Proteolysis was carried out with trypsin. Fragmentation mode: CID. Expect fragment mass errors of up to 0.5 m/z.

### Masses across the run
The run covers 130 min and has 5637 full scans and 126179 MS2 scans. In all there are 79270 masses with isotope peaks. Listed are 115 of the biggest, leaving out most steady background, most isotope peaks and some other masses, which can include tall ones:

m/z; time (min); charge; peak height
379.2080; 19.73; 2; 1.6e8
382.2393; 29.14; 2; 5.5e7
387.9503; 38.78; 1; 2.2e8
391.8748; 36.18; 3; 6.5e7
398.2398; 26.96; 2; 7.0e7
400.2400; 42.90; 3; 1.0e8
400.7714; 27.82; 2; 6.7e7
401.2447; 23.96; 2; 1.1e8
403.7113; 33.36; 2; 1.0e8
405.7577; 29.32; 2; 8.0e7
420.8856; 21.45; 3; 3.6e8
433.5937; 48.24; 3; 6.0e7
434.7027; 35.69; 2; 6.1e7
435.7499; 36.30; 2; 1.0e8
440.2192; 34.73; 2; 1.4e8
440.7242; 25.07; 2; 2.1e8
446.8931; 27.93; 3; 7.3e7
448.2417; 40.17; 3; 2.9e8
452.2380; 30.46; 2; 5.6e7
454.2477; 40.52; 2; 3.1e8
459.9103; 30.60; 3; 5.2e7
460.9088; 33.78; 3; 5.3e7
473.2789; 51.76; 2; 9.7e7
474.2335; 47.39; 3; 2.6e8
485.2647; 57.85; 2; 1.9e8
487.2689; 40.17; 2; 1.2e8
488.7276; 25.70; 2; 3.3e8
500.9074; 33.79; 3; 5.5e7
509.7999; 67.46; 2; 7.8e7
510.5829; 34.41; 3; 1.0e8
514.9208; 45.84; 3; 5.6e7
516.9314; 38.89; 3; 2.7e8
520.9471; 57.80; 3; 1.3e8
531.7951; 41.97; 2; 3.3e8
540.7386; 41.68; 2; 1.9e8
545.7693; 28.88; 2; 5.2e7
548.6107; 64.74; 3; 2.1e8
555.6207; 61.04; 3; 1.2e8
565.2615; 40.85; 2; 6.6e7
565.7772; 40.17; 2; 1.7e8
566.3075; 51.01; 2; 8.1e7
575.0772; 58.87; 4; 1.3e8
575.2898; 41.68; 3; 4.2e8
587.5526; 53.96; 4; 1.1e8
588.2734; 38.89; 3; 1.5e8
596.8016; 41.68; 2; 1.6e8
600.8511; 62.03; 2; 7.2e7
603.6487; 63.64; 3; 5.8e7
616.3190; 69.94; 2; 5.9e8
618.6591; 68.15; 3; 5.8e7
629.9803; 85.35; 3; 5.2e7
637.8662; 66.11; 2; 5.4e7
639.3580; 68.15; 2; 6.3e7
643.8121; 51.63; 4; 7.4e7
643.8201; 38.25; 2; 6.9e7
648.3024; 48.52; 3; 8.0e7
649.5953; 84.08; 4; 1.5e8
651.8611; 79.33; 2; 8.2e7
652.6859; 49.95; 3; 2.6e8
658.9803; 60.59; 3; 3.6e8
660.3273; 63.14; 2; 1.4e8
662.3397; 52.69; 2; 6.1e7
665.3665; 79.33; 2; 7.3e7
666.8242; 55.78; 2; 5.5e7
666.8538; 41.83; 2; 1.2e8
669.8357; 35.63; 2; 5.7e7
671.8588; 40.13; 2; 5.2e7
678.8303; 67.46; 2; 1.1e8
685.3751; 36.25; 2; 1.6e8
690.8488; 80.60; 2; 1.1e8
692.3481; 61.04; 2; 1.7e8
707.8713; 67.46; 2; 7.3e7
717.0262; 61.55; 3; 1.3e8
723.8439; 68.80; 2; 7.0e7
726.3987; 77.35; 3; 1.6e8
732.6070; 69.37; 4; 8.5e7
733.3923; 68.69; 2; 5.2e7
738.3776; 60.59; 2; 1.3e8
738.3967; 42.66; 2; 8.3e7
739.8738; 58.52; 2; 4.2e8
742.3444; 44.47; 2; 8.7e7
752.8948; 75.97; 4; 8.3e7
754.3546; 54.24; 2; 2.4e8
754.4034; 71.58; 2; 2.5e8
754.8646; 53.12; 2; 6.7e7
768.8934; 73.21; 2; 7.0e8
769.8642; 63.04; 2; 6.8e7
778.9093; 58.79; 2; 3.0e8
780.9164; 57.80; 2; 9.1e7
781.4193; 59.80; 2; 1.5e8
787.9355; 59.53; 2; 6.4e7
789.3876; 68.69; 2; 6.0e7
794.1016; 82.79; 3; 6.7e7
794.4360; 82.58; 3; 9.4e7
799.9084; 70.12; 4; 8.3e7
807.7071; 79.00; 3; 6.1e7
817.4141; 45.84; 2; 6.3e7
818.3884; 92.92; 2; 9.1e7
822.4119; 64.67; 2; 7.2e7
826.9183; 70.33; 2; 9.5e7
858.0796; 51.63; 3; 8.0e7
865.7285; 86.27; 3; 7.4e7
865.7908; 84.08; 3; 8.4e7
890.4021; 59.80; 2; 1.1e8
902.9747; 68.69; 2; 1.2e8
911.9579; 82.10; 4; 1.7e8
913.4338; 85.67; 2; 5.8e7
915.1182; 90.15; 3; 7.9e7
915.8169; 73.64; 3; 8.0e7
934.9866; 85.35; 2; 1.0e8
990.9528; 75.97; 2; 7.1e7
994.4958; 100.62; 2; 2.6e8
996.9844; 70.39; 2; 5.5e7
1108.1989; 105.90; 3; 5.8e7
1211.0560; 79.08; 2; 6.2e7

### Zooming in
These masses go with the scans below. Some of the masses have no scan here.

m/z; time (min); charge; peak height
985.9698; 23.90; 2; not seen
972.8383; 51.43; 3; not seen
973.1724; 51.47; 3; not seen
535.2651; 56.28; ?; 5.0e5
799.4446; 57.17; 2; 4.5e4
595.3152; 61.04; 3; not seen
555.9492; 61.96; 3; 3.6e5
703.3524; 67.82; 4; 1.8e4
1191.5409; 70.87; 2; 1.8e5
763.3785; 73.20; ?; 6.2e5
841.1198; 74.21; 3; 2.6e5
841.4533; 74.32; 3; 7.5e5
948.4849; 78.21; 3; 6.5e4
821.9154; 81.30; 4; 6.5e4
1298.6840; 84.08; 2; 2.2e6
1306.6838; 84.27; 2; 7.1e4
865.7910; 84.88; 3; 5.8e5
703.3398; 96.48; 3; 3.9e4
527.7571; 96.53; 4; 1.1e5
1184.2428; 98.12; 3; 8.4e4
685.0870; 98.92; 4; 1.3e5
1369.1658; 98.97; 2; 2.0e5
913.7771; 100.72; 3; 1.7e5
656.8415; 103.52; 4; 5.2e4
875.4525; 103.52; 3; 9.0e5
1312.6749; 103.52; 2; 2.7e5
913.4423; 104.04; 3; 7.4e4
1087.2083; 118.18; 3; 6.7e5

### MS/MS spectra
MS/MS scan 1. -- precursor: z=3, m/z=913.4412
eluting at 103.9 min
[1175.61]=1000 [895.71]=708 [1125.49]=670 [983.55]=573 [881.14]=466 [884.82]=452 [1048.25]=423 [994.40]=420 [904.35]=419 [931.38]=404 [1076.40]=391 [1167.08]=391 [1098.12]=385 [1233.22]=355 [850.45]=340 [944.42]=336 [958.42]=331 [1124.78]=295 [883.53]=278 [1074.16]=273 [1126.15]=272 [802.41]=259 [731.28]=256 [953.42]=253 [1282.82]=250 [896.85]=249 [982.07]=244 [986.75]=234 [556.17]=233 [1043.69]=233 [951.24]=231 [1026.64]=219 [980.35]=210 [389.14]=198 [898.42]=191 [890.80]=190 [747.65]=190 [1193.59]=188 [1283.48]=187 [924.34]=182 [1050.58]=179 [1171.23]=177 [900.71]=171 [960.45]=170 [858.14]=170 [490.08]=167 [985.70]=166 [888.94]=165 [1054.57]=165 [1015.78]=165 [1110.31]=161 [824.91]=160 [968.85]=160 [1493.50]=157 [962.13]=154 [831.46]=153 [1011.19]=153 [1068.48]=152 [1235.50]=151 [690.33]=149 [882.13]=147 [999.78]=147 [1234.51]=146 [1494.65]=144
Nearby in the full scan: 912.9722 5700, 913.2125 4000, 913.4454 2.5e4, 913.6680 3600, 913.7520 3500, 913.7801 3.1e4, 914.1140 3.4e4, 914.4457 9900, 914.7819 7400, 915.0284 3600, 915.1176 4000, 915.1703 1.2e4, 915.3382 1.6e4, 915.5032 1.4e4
Peptide: YC[Carbamidomethyl]GQLQMIQ[Deamidated]EQISNLEAQITDVR [35%]; else YC[Carbamidomethyl]GQLQMIQEQ[Deamidated]ISNLEAQITDVR [25%]; else YC[Carbamidomethyl]GQLQMIQEQISN[Deamidated]LEAQITDVR [10%]; else YC[Carbamidomethyl]GQ[Deamidated]LQMIQEQISNLEAQITDVR [10%]
The doubt is over which residue is modified.
Peak annotations (top candidate): [(389.14, "y(3)"), (490.08, "y(4)"), (731.28, "y(6)"), (802.41, "y(7)"), (881.14, "b(7)"), (882.13, "b(7) iso1"), (904.35, "b(15)^2"), (931.38, "y(8)"), (968.85, "b(16)^2"), (994.40, "b(8)"), (1068.48, "b(18)^2"), (1125.49, "b(19)^2"), (1175.61, "b(20)^2"), (1233.22, "b(21)^2"), (1234.51, "b(10)-H2O"), (1235.50, "b(10)-NH3"), (1282.82, "b(22)^2"), (1493.50, "b(12)"), (1494.65, "b(12) iso1")]

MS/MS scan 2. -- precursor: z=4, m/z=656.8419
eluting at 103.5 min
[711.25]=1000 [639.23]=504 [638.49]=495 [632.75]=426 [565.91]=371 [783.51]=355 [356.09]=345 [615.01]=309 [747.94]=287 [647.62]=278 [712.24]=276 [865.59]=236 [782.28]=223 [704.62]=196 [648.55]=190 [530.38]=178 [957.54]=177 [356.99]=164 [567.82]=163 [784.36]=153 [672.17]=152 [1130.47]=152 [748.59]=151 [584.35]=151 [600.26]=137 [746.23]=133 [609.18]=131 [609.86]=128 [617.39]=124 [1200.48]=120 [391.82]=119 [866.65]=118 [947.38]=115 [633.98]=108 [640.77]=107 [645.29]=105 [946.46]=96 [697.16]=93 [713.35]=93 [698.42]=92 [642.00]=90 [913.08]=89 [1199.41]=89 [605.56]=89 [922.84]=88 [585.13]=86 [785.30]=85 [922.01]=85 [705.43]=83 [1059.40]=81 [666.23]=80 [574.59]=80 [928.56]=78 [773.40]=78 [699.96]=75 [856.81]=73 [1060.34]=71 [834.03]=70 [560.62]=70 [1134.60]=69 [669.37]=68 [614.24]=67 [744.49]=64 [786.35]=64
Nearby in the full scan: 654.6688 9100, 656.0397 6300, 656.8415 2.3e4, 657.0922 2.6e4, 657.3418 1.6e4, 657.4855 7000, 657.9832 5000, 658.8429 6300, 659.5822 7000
Peptide: FGEGLLEAELASLC[Carbamidomethyl]PAAIAPYYLR [90%]
Peak annotations: [(356.09, "y(5)^2"), (391.82, "y(6)^2"), (565.91, "b(11)^2"), (567.82, "y(10)^2"), (609.18, "b(12)^2"), (614.24, "y(4)"), (617.39, "b(6)"), (666.23, "b(13)^2"), (704.62, "y(12)^2"), (711.25, "y(5)"), (712.24, "y(5) iso1"), (746.23, "b(7)"), (747.94, "y(13)^2"), (782.28, "y(6)"), (783.51, "y(14)^2"), (865.59, "b(17)^2"), (913.08, "b(18)-H2O^2"), (922.01, "b(18)^2"), (946.46, "b(9)"), (957.54, "b(19)^2"), (1059.40, "b(10)"), (1130.47, "b(11)"), (1134.60, "y(10)")]

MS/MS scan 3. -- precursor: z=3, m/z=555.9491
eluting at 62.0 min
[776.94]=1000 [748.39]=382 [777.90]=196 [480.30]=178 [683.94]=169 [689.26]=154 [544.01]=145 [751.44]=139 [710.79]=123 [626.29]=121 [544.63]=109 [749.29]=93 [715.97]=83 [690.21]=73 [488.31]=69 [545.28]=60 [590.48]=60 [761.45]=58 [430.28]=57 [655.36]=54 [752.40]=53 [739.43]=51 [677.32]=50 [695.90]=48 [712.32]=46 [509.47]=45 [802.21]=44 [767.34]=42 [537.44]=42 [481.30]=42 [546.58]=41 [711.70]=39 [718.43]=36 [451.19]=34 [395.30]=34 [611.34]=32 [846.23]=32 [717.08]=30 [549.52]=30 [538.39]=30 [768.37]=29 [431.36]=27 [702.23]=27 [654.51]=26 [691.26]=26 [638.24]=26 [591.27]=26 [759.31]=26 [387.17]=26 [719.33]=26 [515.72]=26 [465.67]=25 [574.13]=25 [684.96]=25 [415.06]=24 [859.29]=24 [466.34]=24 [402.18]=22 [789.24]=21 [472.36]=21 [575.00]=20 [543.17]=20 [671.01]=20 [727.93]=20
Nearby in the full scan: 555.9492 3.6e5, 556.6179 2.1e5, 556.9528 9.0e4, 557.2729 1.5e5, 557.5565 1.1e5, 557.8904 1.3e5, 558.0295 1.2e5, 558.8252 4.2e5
Peptide: IGEDYISDLDQ[Deamidated]LRK [95%]
Peak annotations: [(544.63, "y(9)^2"), (683.94, "y(11)^2"), (748.39, "y(12)^2"), (751.44, "b(13)-H2O^2"), (776.94, "y(13)^2")]

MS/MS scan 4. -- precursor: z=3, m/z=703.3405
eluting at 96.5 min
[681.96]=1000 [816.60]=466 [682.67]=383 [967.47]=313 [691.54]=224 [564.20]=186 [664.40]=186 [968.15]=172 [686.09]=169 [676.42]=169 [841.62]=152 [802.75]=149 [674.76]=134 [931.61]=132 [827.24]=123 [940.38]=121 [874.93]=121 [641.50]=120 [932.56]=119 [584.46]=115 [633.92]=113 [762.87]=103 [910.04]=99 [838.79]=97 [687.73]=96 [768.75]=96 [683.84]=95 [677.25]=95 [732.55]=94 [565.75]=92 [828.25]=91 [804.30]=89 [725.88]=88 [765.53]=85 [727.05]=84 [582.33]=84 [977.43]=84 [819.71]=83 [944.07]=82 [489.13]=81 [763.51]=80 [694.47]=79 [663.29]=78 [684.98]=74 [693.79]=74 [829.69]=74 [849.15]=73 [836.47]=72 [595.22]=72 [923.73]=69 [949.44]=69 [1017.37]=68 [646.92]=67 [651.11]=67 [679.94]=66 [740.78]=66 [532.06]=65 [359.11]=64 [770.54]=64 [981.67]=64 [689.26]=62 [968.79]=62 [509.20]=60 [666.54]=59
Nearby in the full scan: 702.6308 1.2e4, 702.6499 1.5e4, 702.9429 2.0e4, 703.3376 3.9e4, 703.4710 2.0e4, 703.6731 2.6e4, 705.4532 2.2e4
Peptide: [Gln->pyro-Glu]-QPDLFKDIVNM[Oxidation]LMHHDR [85%]; else [Gln->pyro-Glu]-QPDLFKDIVNMLM[Oxidation]HHDR [15%]
The doubt is over which residue is modified.
Peak annotations (top candidate): [(564.20, "y(4)"), (641.50, "y(10)^2"), (762.87, "y(12)^2"), (827.24, "b(7)"), (836.47, "y(13)^2"), (841.62, "b(14)^2"), (910.04, "b(15)^2"), (940.38, "b(8)"), (967.47, "b(16)^2")]

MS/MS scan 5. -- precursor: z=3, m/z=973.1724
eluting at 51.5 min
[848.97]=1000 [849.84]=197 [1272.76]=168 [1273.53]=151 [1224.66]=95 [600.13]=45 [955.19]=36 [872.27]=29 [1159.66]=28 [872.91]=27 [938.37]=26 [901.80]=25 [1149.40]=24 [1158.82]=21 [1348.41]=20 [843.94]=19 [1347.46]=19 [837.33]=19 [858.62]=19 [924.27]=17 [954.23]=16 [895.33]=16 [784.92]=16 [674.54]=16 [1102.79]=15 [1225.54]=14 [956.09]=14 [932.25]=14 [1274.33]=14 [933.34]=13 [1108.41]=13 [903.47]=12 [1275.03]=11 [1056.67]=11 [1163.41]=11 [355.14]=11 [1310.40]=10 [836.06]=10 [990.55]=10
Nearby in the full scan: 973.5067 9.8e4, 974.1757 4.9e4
Peptide: DVSAPPPVSKPPAPTQPSPQPQIPC[Carbamidomethyl]PAR as its M+1 isotope [85%]
Peak annotations: [(600.13, "y(5)"), (848.97, "y(24)^3"), (872.91, "y(16)^2"), (901.80, "y(26)^3"), (938.37, "y(8)"), (1158.82, "b(23)^2"), (1272.76, "y(24)^2")]

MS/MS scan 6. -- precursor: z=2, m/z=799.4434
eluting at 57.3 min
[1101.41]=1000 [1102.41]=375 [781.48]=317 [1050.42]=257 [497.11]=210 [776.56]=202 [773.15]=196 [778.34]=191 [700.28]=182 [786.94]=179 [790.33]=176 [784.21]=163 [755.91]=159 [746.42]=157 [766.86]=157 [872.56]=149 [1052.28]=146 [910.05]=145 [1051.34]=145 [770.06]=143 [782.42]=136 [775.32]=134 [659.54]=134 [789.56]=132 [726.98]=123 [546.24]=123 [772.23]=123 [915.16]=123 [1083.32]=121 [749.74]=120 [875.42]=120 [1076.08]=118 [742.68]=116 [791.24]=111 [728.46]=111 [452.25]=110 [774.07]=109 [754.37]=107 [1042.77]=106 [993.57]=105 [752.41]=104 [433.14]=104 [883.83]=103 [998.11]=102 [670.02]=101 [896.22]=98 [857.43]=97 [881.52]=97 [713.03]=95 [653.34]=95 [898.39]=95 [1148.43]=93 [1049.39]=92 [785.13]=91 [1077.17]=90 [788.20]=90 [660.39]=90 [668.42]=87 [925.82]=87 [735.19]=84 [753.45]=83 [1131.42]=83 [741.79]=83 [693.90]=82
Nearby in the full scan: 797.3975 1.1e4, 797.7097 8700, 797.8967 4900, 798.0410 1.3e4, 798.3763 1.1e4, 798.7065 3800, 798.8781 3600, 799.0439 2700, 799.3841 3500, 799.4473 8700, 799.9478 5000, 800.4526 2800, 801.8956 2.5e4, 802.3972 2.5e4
Peptide: VVANLPESELLGTQK [99%]
Peak annotations: [(433.14, "y(4)"), (497.11, "b(5)"), (546.24, "y(5)"), (788.20, "y(7)"), (790.33, "parent-H2O^2"), (875.42, "y(8)"), (1052.28, "b(10)"), (1101.41, "y(10)"), (1102.41, "y(10) iso1"), (1148.43, "b(11)-NH3")]

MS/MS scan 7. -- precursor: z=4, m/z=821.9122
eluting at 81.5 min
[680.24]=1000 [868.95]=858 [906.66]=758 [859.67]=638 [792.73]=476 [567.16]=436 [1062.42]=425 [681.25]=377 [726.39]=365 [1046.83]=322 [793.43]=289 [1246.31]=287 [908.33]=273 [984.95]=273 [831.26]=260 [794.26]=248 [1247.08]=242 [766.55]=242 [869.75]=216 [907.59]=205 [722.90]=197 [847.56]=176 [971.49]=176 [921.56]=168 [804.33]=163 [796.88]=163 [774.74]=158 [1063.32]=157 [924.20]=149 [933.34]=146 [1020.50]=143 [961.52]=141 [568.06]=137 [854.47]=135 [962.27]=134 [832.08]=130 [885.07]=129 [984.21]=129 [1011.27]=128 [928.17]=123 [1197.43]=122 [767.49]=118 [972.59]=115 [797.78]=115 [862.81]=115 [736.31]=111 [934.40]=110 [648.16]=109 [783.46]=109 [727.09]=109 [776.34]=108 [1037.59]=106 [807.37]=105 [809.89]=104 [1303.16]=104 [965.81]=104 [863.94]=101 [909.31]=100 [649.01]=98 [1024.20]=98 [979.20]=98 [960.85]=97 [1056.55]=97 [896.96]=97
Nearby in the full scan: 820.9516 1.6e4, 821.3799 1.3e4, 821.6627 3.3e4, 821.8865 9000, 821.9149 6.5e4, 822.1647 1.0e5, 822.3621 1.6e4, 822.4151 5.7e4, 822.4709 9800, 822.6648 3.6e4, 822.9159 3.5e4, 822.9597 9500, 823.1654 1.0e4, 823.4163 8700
Peptide: VKKPVIAAVNGYALGGGCELAMMCDIIYAGEK [85%]
Peak annotations: [(567.16, "y(5)"), (568.06, "y(5) iso1"), (680.24, "y(6)"), (681.25, "y(6) iso1"), (776.34, "y(7)-NH3"), (793.43, "y(7)"), (807.37, "b(8)"), (906.66, "b(9) or b(27)^3"), (908.33, "y(8)"), (909.31, "y(8) iso1"), (1011.27, "y(9)"), (1020.50, "b(10)"), (1046.83, "b(31)^3"), (1062.42, "y(31)^3"), (1303.16, "b(26)^2")]

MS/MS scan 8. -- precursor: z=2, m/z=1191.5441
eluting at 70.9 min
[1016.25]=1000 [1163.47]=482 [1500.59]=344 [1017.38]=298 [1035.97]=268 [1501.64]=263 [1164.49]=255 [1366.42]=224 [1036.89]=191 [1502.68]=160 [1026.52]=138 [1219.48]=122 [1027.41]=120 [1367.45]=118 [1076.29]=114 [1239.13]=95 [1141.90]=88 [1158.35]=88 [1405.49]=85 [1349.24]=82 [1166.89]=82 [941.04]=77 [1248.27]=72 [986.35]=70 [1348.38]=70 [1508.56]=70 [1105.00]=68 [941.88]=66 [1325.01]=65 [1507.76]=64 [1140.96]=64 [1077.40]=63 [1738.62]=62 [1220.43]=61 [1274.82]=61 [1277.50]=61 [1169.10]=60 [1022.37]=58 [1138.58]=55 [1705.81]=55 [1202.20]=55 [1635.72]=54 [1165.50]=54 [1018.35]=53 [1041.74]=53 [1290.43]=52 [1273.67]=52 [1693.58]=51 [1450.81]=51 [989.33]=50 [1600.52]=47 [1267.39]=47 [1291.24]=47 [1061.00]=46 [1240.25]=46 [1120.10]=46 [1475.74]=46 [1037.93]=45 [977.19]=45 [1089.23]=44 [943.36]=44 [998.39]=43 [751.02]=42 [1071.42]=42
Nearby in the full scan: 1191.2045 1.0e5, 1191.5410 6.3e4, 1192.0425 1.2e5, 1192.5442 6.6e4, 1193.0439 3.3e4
Peptide: VDSDNLCTEEIFPTEGAGTDLR [90%]
Peak annotations: [(977.19, "b(9)"), (998.39, "y(10)-H2O"), (1016.25, "y(10)"), (1017.38, "y(10) iso1"), (1089.23, "b(10)-NH3"), (1141.90, "y(21)^2"), (1163.47, "y(11)"), (1164.49, "y(11) iso1"), (1219.48, "b(11)"), (1220.43, "b(11) iso1"), (1348.38, "b(12)-H2O"), (1349.24, "b(12)-NH3"), (1366.42, "b(12)"), (1367.45, "b(12) iso1"), (1405.49, "y(13)"), (1635.72, "y(15)"), (1693.58, "b(15)"), (1738.62, "y(16)")]

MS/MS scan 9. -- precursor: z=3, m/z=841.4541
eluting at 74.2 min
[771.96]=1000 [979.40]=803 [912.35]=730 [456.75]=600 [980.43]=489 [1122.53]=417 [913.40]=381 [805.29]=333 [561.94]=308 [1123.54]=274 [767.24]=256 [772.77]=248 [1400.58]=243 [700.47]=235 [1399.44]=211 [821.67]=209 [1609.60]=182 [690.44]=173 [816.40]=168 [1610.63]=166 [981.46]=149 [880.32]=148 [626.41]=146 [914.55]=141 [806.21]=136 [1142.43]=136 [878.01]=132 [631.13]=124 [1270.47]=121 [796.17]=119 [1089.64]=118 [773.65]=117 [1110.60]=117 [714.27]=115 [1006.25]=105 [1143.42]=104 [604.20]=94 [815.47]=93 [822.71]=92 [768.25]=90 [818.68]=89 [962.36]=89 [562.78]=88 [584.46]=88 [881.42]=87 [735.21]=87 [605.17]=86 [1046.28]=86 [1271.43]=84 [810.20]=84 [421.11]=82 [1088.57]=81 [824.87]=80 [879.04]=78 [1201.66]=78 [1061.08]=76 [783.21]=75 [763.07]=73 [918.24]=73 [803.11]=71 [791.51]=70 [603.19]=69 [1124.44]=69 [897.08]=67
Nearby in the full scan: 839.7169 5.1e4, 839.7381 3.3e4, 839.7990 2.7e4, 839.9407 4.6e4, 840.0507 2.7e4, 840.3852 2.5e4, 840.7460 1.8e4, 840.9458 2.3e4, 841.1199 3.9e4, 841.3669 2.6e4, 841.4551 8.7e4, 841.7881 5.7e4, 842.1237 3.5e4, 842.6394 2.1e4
Peptide: LAQQYYLVYQEPIPTAQLVQR as its M+1 isotope [90%]
Peak annotations: [(456.75, "y(8)^2"), (561.94, "y(10)^2"), (604.20, "b(5)"), (626.41, "y(11)^2"), (690.44, "y(12)^2"), (700.47, "b(11)^2"), (714.27, "y(6)"), (767.24, "b(6)"), (768.25, "b(6) iso1"), (771.96, "y(13)^2"), (805.29, "b(13)^2"), (815.47, "y(7)"), (821.67, "y(14)^2"), (878.01, "y(15)^2"), (880.32, "b(7)"), (881.42, "b(7) iso1"), (912.35, "y(8)"), (913.40, "y(8) iso1"), (962.36, "b(8)-NH3"), (979.40, "b(8)"), (980.43, "b(8) iso1"), (1122.53, "y(10)"), (1123.54, "y(10) iso1"), (1142.43, "b(9)"), (1143.42, "b(9) iso1"), (1270.47, "b(10)"), (1271.43, "b(10) iso1"), (1399.44, "b(11)"), (1609.60, "b(13)"), (1610.63, "b(13) iso1")]

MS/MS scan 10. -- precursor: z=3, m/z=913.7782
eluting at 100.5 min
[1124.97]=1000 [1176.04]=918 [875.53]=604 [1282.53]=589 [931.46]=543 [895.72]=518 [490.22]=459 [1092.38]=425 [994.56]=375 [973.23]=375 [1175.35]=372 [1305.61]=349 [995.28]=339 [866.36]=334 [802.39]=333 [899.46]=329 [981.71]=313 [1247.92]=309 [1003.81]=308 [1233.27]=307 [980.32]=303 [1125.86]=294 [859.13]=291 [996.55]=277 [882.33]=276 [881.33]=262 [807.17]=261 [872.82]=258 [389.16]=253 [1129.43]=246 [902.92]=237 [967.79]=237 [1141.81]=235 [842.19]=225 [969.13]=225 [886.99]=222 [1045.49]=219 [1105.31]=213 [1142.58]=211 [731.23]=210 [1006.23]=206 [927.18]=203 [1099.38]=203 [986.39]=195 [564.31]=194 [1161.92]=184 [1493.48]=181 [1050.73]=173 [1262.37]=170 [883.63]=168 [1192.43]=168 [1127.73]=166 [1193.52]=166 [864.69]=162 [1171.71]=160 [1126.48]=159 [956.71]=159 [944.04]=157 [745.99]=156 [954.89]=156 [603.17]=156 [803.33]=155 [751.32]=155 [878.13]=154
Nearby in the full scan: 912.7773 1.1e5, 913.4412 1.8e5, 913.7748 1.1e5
Peptide: YC[Carbamidomethyl]GQLQMIQEQISN[Deamidated]LEAQITDVR as its M+1 isotope [45%]; else YC[Carbamidomethyl]GQLQ[Deamidated]MIQEQISNLEAQITDVR as its M+1 isotope [40%]
Peak annotations (top candidate): [(389.16, "y(3)"), (490.22, "y(4)"), (603.17, "y(5)"), (731.23, "y(6)"), (802.39, "y(7)"), (803.33, "y(7) iso1"), (872.82, "y(15)^2"), (881.33, "b(7)"), (895.72, "b(15)-H2O^2"), (931.46, "y(8)"), (969.13, "b(16)^2"), (994.56, "b(8)"), (995.28, "y(17)^2"), (1124.97, "b(19)^2"), (1176.04, "b(20)^2"), (1233.27, "b(21)^2"), (1282.53, "b(22)^2")]

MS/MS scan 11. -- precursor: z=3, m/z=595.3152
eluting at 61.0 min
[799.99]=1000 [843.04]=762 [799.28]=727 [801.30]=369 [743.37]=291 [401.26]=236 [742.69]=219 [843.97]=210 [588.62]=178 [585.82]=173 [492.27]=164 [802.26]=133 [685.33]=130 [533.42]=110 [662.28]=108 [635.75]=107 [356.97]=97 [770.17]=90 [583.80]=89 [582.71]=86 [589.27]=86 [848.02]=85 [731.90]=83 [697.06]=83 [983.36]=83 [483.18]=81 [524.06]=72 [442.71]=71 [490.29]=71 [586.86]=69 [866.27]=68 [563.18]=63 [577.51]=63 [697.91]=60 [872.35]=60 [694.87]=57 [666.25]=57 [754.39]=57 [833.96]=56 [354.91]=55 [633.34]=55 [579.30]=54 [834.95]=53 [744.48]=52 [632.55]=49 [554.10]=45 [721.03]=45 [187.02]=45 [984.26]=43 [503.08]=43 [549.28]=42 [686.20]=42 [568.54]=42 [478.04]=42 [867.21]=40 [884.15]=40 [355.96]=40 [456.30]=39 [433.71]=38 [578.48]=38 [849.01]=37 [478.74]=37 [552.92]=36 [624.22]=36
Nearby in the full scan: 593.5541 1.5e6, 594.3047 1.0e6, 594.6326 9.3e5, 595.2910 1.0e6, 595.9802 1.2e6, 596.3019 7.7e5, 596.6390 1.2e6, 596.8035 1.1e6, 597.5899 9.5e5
Peptide: VSLDVNHFAPDELTVK [90%]
Peak annotations: [(187.02, "b(2)"), (401.26, "y(7)^2"), (483.18, "b(9)-H2O^2"), (492.27, "b(9)^2"), (533.42, "y(14)^3"), (589.27, "y(5)"), (635.75, "y(11)^2"), (685.33, "y(12)^2"), (742.69, "y(13)^2"), (770.17, "b(14)^2"), (799.28, "y(14)^2"), (801.30, "y(7)"), (802.26, "y(7) iso1"), (843.04, "y(15)^2"), (872.35, "y(8)"), (983.36, "b(9)"), (984.26, "b(9) iso1")]

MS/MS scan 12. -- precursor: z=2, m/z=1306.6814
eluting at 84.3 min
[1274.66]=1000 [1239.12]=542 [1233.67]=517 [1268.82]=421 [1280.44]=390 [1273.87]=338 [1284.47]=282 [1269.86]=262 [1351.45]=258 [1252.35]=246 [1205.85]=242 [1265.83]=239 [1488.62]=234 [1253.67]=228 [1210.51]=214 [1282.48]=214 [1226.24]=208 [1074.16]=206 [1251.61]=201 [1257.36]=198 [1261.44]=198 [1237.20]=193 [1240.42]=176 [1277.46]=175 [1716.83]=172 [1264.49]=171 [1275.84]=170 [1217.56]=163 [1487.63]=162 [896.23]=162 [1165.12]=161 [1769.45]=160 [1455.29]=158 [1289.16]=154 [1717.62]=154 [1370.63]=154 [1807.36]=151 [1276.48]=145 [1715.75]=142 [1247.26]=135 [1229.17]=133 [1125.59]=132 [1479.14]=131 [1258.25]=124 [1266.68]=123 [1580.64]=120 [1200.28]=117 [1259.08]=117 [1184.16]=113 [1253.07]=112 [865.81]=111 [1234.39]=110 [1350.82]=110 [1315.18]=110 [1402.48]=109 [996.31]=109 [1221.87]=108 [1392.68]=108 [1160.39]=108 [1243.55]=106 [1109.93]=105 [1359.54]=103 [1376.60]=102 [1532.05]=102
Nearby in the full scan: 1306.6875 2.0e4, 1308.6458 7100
Peptide: no reliable match

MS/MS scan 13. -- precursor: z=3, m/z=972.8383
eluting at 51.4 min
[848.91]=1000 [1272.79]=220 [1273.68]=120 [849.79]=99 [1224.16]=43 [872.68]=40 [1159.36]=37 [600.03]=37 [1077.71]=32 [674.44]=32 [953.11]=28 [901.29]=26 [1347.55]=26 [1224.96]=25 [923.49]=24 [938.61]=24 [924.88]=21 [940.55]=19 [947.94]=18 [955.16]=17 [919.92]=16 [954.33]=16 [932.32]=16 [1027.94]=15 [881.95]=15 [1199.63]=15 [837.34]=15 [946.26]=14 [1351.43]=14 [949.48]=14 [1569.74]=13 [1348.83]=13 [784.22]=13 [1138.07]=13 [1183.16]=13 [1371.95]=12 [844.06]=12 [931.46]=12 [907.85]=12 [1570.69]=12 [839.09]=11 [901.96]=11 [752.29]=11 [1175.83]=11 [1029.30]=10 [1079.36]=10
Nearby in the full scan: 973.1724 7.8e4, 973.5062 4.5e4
Peptide: DVSAPPPVSKPPAPTQPSPQPQIPC[Carbamidomethyl]PAR [90%]
Peak annotations: [(600.03, "y(5)"), (674.44, "y(12)^2"), (848.91, "y(24)^3"), (938.61, "y(8)"), (1077.71, "y(20)^2"), (1159.36, "b(23)^2"), (1224.16, "y(23)^2"), (1272.79, "y(24)^2"), (1347.55, "y(12)")]

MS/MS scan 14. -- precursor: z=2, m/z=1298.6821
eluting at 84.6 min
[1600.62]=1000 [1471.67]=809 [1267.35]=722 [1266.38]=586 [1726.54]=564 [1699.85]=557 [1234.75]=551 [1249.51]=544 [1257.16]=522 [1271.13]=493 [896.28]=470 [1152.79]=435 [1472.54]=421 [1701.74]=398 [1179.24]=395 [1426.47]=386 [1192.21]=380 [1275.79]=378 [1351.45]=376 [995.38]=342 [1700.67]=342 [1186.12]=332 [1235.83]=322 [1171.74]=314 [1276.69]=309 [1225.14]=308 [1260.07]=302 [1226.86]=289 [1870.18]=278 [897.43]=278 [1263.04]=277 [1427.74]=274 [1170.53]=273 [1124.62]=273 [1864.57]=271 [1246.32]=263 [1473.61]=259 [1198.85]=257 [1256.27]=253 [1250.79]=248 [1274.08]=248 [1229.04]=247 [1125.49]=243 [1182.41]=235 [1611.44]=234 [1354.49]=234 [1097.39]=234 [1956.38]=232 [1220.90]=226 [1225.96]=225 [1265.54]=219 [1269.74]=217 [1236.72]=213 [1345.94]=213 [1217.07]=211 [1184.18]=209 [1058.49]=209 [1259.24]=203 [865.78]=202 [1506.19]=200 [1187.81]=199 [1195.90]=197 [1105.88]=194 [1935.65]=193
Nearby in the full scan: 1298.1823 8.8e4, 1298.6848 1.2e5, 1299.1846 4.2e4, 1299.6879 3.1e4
Peptide: VIHDNFGIVEGLMTTVHAITATQK as its M+1 isotope [70%]
Peak annotations: [(896.28, "b(8)"), (897.43, "b(8) iso1"), (995.38, "b(9)"), (1124.62, "b(10)"), (1125.49, "b(10) iso1"), (1170.53, "y(11)"), (1192.21, "y(22)^2"), (1225.14, "b(23)^2"), (1471.67, "y(14)"), (1472.54, "y(14) iso1"), (1600.62, "y(15)"), (1699.85, "y(16)"), (1700.67, "y(16) iso1")]

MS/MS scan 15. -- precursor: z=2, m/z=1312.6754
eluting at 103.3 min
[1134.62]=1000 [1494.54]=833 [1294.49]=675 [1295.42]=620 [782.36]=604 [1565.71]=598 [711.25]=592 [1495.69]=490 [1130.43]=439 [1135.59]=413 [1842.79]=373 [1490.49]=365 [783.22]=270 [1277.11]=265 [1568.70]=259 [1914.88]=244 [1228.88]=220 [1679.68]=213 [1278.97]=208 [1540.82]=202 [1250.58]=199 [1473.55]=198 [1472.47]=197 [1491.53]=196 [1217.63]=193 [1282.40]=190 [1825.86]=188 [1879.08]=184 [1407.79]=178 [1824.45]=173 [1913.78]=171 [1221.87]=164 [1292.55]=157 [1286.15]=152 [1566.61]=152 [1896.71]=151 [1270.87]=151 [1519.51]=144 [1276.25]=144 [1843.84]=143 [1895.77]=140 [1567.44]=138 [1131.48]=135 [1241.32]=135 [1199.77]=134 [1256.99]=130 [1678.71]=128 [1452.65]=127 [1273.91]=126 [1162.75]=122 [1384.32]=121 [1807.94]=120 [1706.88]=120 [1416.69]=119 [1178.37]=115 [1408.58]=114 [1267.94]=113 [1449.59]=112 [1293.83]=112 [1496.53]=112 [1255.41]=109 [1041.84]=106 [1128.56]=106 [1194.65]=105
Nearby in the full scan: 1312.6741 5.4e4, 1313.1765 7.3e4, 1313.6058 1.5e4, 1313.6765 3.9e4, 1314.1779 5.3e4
Same neutral mass as scan 2, in a different charge state and at about the same time. The peaks in common include scan 2's b(11), y(5), y(6) and y(10).
Peptide: FGEGLLEAELASLC[Carbamidomethyl]PAAIAPYYLR [90%]
Peak annotations: [(711.25, "y(5)"), (782.36, "y(6)"), (783.22, "y(6) iso1"), (1130.43, "b(11)"), (1131.48, "b(11) iso1"), (1134.62, "y(10)"), (1135.59, "y(10) iso1"), (1217.63, "b(12)"), (1294.49, "y(11)"), (1295.42, "y(11) iso1"), (1407.79, "y(12)"), (1472.47, "b(14)-H2O"), (1490.49, "b(14)"), (1491.53, "b(14) iso1"), (1494.54, "y(13)"), (1495.69, "y(13) iso1"), (1565.71, "y(14)"), (1566.61, "y(14) iso1"), (1678.71, "y(15)"), (1807.94, "y(16)"), (1842.79, "b(18)"), (1843.84, "b(18) iso1"), (1879.08, "y(17)"), (1895.77, "b(19)-H2O"), (1896.71, "b(19)-H2O iso1"), (1913.78, "b(19)"), (1914.88, "b(19) iso1")]

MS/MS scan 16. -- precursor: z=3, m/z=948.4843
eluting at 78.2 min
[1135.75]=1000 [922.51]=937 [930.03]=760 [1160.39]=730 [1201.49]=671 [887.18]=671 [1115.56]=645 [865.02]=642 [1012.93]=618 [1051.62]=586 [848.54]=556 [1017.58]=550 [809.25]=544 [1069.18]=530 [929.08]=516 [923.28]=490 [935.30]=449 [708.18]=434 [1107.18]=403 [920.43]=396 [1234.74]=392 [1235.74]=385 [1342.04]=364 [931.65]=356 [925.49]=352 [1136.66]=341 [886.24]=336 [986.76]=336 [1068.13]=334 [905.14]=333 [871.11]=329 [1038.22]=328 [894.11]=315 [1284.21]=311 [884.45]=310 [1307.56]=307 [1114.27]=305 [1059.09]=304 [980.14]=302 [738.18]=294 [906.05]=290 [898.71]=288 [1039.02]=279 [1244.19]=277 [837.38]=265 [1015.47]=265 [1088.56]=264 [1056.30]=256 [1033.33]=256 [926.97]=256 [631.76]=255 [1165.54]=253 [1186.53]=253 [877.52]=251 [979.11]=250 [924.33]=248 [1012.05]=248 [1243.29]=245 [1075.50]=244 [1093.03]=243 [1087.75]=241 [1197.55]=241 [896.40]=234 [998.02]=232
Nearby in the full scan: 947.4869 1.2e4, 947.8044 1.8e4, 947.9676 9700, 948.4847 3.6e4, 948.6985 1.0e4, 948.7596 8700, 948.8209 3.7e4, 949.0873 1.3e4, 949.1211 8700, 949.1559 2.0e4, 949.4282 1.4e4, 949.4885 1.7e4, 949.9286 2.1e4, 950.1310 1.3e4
Peptide: NEITLQWTKPVYDGGSMITGYIVEK as its M+1 isotope [90%]
Peak annotations: [(708.18, "y(6)"), (809.25, "y(7)"), (865.02, "y(16)^2"), (922.51, "y(8)"), (929.08, "y(17)^2"), (1017.58, "b(18)^2"), (1068.13, "b(19)^2"), (1197.55, "y(11)"), (1234.74, "b(22)^2"), (1284.21, "b(23)^2")]

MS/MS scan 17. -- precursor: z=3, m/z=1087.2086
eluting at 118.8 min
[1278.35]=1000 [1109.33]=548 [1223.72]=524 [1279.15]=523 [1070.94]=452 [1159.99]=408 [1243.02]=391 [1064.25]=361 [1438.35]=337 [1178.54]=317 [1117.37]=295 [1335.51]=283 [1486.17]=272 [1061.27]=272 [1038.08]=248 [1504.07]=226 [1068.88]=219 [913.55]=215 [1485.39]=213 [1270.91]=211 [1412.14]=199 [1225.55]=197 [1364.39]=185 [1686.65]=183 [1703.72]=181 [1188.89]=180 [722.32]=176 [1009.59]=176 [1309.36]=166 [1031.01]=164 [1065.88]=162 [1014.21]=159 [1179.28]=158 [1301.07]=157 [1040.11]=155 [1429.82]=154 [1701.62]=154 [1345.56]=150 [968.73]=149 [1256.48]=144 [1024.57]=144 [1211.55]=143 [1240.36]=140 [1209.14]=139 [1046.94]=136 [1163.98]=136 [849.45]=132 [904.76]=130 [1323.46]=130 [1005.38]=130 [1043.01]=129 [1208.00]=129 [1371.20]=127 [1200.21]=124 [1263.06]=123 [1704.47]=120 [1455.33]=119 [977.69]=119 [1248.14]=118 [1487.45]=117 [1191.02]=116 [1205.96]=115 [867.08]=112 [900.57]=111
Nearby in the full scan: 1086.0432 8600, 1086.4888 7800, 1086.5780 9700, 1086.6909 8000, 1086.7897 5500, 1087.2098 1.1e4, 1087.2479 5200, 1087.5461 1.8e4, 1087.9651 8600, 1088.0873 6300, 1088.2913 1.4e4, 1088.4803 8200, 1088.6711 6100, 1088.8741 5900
Peptide: AAFDDAIAELDTLSEESYKDSTLIMQ[Deamidated]LLR [35%]
Peak annotations: [(849.45, "y(14)^2"), (1014.21, "y(17)^2"), (1040.11, "y(27)^3"), (1178.54, "y(20)^2"), (1243.02, "y(21)^2"), (1278.35, "y(22)^2"), (1335.51, "y(23)^2"), (1371.20, "y(24)^2")]

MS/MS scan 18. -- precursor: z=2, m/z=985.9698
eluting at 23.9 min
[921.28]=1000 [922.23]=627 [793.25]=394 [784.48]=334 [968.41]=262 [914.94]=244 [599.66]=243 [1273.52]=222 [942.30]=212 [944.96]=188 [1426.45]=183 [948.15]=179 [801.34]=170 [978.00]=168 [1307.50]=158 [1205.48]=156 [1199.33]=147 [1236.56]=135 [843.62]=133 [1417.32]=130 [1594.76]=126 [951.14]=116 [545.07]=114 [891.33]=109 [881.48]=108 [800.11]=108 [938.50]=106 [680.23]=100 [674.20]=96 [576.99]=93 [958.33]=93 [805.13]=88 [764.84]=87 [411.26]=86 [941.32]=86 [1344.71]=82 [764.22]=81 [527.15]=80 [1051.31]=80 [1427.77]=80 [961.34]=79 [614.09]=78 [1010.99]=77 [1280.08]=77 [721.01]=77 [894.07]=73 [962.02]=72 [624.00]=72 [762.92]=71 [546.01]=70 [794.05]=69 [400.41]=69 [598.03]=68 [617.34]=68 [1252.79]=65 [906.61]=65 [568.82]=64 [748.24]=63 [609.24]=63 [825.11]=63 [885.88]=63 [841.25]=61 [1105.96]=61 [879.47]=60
Peptide: AAAGDGPSASEKEPSAPATEK [90%]
Peak annotations: [(527.15, "y(5)-H2O"), (545.07, "y(5)"), (609.24, "b(8)-H2O"), (680.23, "b(9)-H2O"), (764.84, "y(15)^2"), (784.48, "y(16)-H2O^2"), (793.25, "y(16)^2"), (800.11, "y(8)"), (879.47, "y(18)^2"), (914.94, "y(19)^2"), (1273.52, "y(12)"), (1344.71, "y(13)"), (1426.45, "b(16)"), (1594.76, "b(18)")]

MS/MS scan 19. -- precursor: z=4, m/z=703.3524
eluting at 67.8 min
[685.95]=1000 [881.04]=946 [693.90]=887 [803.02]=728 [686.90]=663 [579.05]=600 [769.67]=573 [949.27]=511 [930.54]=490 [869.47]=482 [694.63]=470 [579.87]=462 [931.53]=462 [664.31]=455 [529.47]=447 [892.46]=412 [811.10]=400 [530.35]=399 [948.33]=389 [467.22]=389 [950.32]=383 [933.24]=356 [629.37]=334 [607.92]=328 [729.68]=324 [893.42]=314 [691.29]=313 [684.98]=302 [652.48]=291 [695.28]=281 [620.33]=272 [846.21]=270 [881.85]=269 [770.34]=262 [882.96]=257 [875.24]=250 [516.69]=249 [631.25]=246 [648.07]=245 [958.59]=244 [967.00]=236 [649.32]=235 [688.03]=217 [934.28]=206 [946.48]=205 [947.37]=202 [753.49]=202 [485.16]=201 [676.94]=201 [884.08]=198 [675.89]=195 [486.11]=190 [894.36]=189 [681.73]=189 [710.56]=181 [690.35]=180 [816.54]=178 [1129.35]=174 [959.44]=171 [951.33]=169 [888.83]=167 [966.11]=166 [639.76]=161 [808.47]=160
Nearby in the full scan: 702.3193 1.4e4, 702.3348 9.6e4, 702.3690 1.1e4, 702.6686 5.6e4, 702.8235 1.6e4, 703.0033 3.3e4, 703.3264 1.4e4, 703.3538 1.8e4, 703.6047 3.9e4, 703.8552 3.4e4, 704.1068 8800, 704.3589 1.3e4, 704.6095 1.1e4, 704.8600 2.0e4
Peptide: GESLVAEEAHSHLSLAEVGTEEFLQK [90%]
Peak annotations: [(664.31, "y(5)"), (816.54, "b(16)^2"), (881.04, "b(17)^2"), (930.54, "b(18)^2")]

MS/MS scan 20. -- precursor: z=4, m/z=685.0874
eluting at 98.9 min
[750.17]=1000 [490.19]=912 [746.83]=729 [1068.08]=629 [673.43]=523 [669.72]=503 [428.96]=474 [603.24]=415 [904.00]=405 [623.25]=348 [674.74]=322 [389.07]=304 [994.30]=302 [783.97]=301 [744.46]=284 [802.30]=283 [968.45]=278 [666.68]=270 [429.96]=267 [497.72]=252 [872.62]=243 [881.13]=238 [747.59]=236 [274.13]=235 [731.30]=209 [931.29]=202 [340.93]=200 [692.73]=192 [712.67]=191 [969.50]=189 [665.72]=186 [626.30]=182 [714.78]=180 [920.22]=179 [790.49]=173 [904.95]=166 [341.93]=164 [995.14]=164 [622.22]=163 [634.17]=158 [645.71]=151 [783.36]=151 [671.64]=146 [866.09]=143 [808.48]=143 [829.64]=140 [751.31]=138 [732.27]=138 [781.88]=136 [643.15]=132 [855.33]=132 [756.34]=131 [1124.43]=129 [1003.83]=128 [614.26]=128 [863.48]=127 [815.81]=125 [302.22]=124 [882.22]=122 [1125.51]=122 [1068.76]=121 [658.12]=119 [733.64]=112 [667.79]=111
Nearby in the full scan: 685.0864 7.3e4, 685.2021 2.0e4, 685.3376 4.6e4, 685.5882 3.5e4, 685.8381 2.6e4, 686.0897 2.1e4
Peptide: YC[Carbamidomethyl]GQLQMIQEQISNLEAQITDVR [99%]
Peak annotations: [(274.13, "y(2)"), (302.22, "y(5)^2"), (389.07, "y(3)"), (490.19, "y(4)"), (603.24, "y(5)"), (622.22, "b(5)"), (623.25, "y(11)^2"), (731.30, "y(6)"), (746.83, "b(12)^2"), (750.17, "b(6)"), (751.31, "b(6) iso1"), (790.49, "b(13)^2"), (802.30, "y(7)"), (808.48, "y(14)^2"), (872.62, "y(15)^2"), (904.00, "b(15)^2"), (931.29, "y(8)"), (968.45, "b(16)^2"), (994.30, "b(8)"), (995.14, "b(8) iso1"), (1003.83, "b(17)^2"), (1068.08, "b(18)^2"), (1124.43, "b(19)^2")]

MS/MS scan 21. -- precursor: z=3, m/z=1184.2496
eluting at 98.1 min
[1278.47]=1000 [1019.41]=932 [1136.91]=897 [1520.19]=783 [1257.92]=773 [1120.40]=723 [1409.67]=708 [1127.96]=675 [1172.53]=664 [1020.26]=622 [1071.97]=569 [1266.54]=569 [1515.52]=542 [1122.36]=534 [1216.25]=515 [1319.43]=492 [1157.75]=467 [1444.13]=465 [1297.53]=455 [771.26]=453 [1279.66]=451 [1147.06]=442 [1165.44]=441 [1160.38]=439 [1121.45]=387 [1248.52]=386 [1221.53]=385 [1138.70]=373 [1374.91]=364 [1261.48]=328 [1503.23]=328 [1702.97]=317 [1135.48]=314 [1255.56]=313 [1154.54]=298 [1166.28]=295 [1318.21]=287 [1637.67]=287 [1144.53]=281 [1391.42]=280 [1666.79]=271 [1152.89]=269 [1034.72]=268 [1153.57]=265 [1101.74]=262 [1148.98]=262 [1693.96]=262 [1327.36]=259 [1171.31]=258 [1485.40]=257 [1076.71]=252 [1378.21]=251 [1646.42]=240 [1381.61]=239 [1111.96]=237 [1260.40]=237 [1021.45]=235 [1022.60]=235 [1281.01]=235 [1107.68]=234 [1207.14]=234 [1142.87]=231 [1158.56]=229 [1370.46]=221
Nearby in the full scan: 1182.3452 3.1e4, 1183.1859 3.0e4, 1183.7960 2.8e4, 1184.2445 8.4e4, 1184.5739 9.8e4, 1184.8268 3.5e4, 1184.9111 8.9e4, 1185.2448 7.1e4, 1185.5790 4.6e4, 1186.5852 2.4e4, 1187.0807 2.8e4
Peptide: ELEPVEVVKDSDVELECEVMGTTPFEVTWLK [90%]
Peak annotations: [(1019.41, "y(8)"), (1020.26, "y(8) iso1"), (1071.97, "b(19)^2"), (1120.40, "y(9)"), (1121.45, "y(9) iso1"), (1136.91, "b(20)^2"), (1154.54, "y(20)-H2O^2"), (1165.44, "b(21)^2"), (1207.14, "y(21)^2 or b(22)-H2O^2"), (1216.25, "b(22)^2"), (1221.53, "y(10)"), (1266.54, "b(23)^2"), (1278.47, "y(11)"), (1279.66, "y(11) iso1"), (1378.21, "y(24)^2"), (1409.67, "y(12)"), (1637.67, "y(14)"), (1646.42, "b(29)^2"), (1702.97, "b(30)^2")]

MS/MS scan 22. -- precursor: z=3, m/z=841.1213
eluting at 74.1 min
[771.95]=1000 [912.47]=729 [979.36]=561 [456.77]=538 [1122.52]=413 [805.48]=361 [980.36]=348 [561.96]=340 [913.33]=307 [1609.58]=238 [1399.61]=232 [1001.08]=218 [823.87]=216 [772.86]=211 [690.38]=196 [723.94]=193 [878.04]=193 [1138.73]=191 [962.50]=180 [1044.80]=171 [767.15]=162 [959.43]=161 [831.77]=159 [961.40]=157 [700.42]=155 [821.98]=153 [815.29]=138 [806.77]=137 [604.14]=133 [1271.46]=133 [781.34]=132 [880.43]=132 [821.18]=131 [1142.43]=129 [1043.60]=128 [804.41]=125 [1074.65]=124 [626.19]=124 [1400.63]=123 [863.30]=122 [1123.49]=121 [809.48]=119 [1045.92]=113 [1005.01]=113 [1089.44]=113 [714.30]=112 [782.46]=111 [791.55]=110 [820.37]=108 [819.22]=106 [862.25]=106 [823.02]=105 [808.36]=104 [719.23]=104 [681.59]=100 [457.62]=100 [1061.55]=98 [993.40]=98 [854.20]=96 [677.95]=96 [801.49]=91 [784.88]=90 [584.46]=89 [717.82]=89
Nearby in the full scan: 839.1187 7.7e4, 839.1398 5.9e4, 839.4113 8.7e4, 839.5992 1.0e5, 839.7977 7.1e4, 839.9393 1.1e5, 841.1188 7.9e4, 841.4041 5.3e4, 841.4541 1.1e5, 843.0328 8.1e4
Peptide: LAQQYYLVYQEPIPTAQLVQR [99%]
Peak annotations: [(456.77, "y(8)^2"), (561.96, "y(10)^2"), (604.14, "b(5)"), (626.19, "y(11)^2 or y(5)-NH3"), (690.38, "y(12)^2"), (700.42, "b(11)^2"), (714.30, "y(6)"), (767.15, "b(6)"), (771.95, "y(13)^2"), (805.48, "b(13)^2"), (815.29, "y(7)"), (821.18, "y(14)^2"), (854.20, "b(14)^2"), (862.25, "b(7)-H2O"), (863.30, "b(7)-NH3"), (878.04, "y(15)^2"), (880.43, "b(7)"), (912.47, "y(8)"), (913.33, "y(8) iso1"), (959.43, "y(16)^2"), (961.40, "b(8)-H2O"), (979.36, "b(8)"), (980.36, "b(8) iso1"), (1122.52, "y(10)"), (1123.49, "y(10) iso1"), (1142.43, "b(9)"), (1399.61, "b(11)"), (1400.63, "b(11) iso1"), (1609.58, "b(13)")]

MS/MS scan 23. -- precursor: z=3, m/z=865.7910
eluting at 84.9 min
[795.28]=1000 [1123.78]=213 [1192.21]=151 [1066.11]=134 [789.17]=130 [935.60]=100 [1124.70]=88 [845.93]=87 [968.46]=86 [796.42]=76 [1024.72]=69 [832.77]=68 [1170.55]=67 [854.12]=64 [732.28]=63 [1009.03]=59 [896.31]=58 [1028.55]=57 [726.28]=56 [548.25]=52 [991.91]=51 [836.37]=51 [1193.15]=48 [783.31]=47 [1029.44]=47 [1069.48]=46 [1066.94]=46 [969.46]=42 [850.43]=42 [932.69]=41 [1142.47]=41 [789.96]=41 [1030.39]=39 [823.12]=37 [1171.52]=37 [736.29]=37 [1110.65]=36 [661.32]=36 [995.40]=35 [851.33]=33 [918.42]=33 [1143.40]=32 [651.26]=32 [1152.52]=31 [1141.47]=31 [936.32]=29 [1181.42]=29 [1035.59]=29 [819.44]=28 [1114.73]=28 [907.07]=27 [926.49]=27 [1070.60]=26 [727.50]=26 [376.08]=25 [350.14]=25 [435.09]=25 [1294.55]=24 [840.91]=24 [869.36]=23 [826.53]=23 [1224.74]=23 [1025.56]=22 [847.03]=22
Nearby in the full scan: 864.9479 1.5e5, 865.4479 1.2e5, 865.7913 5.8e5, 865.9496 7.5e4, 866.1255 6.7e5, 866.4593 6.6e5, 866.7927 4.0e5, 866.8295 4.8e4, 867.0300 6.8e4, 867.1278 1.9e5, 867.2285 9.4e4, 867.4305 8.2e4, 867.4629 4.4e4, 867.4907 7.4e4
Peptide: VIHDNFGIVEGLMTTVHAITATQK [99%]
Peak annotations: [(350.14, "b(3)"), (376.08, "y(3)"), (548.25, "y(5)"), (651.26, "y(12)^2"), (661.32, "y(6)"), (726.28, "b(6)"), (732.28, "y(7)"), (736.29, "y(14)^2"), (783.31, "b(7)"), (789.17, "y(22)-H2O^3"), (795.28, "y(22)^3"), (850.43, "y(16)^2"), (869.36, "y(8)"), (896.31, "b(8)"), (907.07, "y(17)^2"), (935.60, "y(18)^2"), (968.46, "y(9)"), (969.46, "y(9) iso1"), (995.40, "b(9)"), (1009.03, "y(19)^2"), (1066.11, "y(20)^2 or b(20)-H2O^2"), (1069.48, "y(10)"), (1070.60, "y(10) iso1"), (1110.65, "b(21)^2"), (1123.78, "y(21)^2"), (1170.55, "y(11)"), (1171.52, "y(11) iso1"), (1181.42, "b(11)"), (1192.21, "y(22)^2"), (1294.55, "b(12)")]

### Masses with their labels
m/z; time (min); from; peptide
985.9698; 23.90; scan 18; AAAGDGPSASEKEPSAPATEK
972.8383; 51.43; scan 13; DVSAPPPVSKPPAPTQPSPQPQIPC[Carbamidomethyl]PAR
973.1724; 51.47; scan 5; DVSAPPPVSKPPAPTQPSPQPQIPC[Carbamidomethyl]PAR as its M+1 isotope
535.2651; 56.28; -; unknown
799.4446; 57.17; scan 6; VVANLPESELLGTQK
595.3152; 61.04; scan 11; VSLDVNHFAPDELTVK
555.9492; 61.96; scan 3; IGEDYISDLDQ[Deamidated]LRK
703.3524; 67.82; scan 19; GESLVAEEAHSHLSLAEVGTEEFLQK
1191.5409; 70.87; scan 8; VDSDNLCTEEIFPTEGAGTDLR
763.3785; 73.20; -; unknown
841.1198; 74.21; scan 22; LAQQYYLVYQEPIPTAQLVQR
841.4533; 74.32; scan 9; LAQQYYLVYQEPIPTAQLVQR as its M+1 isotope
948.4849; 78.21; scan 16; NEITLQWTKPVYDGGSMITGYIVEK as its M+1 isotope
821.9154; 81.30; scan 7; VKKPVIAAVNGYALGGGCELAMMCDIIYAGEK
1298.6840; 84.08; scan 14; VIHDNFGIVEGLMTTVHAITATQK as its M+1 isotope (uncertain)
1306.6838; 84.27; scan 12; unknown
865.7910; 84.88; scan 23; VIHDNFGIVEGLMTTVHAITATQK
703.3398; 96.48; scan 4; [Gln->pyro-Glu]-QPDLFKDIVNM[Oxidation]LMHHDR (site uncertain)
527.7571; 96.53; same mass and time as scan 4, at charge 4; [Gln->pyro-Glu]-QPDLFKDIVNM[Oxidation]LMHHDR (site uncertain)
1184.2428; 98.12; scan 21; ELEPVEVVKDSDVELECEVMGTTPFEVTWLK
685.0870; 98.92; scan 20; YC[Carbamidomethyl]GQLQMIQEQISNLEAQITDVR
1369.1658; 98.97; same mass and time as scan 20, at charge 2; YC[Carbamidomethyl]GQLQMIQEQISNLEAQITDVR
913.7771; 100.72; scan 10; YC[Carbamidomethyl]GQLQMIQEQISN[Deamidated]LEAQITDVR as its M+1 isotope (uncertain)
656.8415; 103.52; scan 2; FGEGLLEAELASLC[Carbamidomethyl]PAAIAPYYLR
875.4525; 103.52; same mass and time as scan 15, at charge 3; FGEGLLEAELASLC[Carbamidomethyl]PAAIAPYYLR
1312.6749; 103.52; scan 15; FGEGLLEAELASLC[Carbamidomethyl]PAAIAPYYLR
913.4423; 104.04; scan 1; YC[Carbamidomethyl]GQLQMIQ[Deamidated]EQISNLEAQITDVR (only a guess)
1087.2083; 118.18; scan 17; AAFDDAIAELDTLSEESYKDSTLIMQ[Deamidated]LLR (only a guess)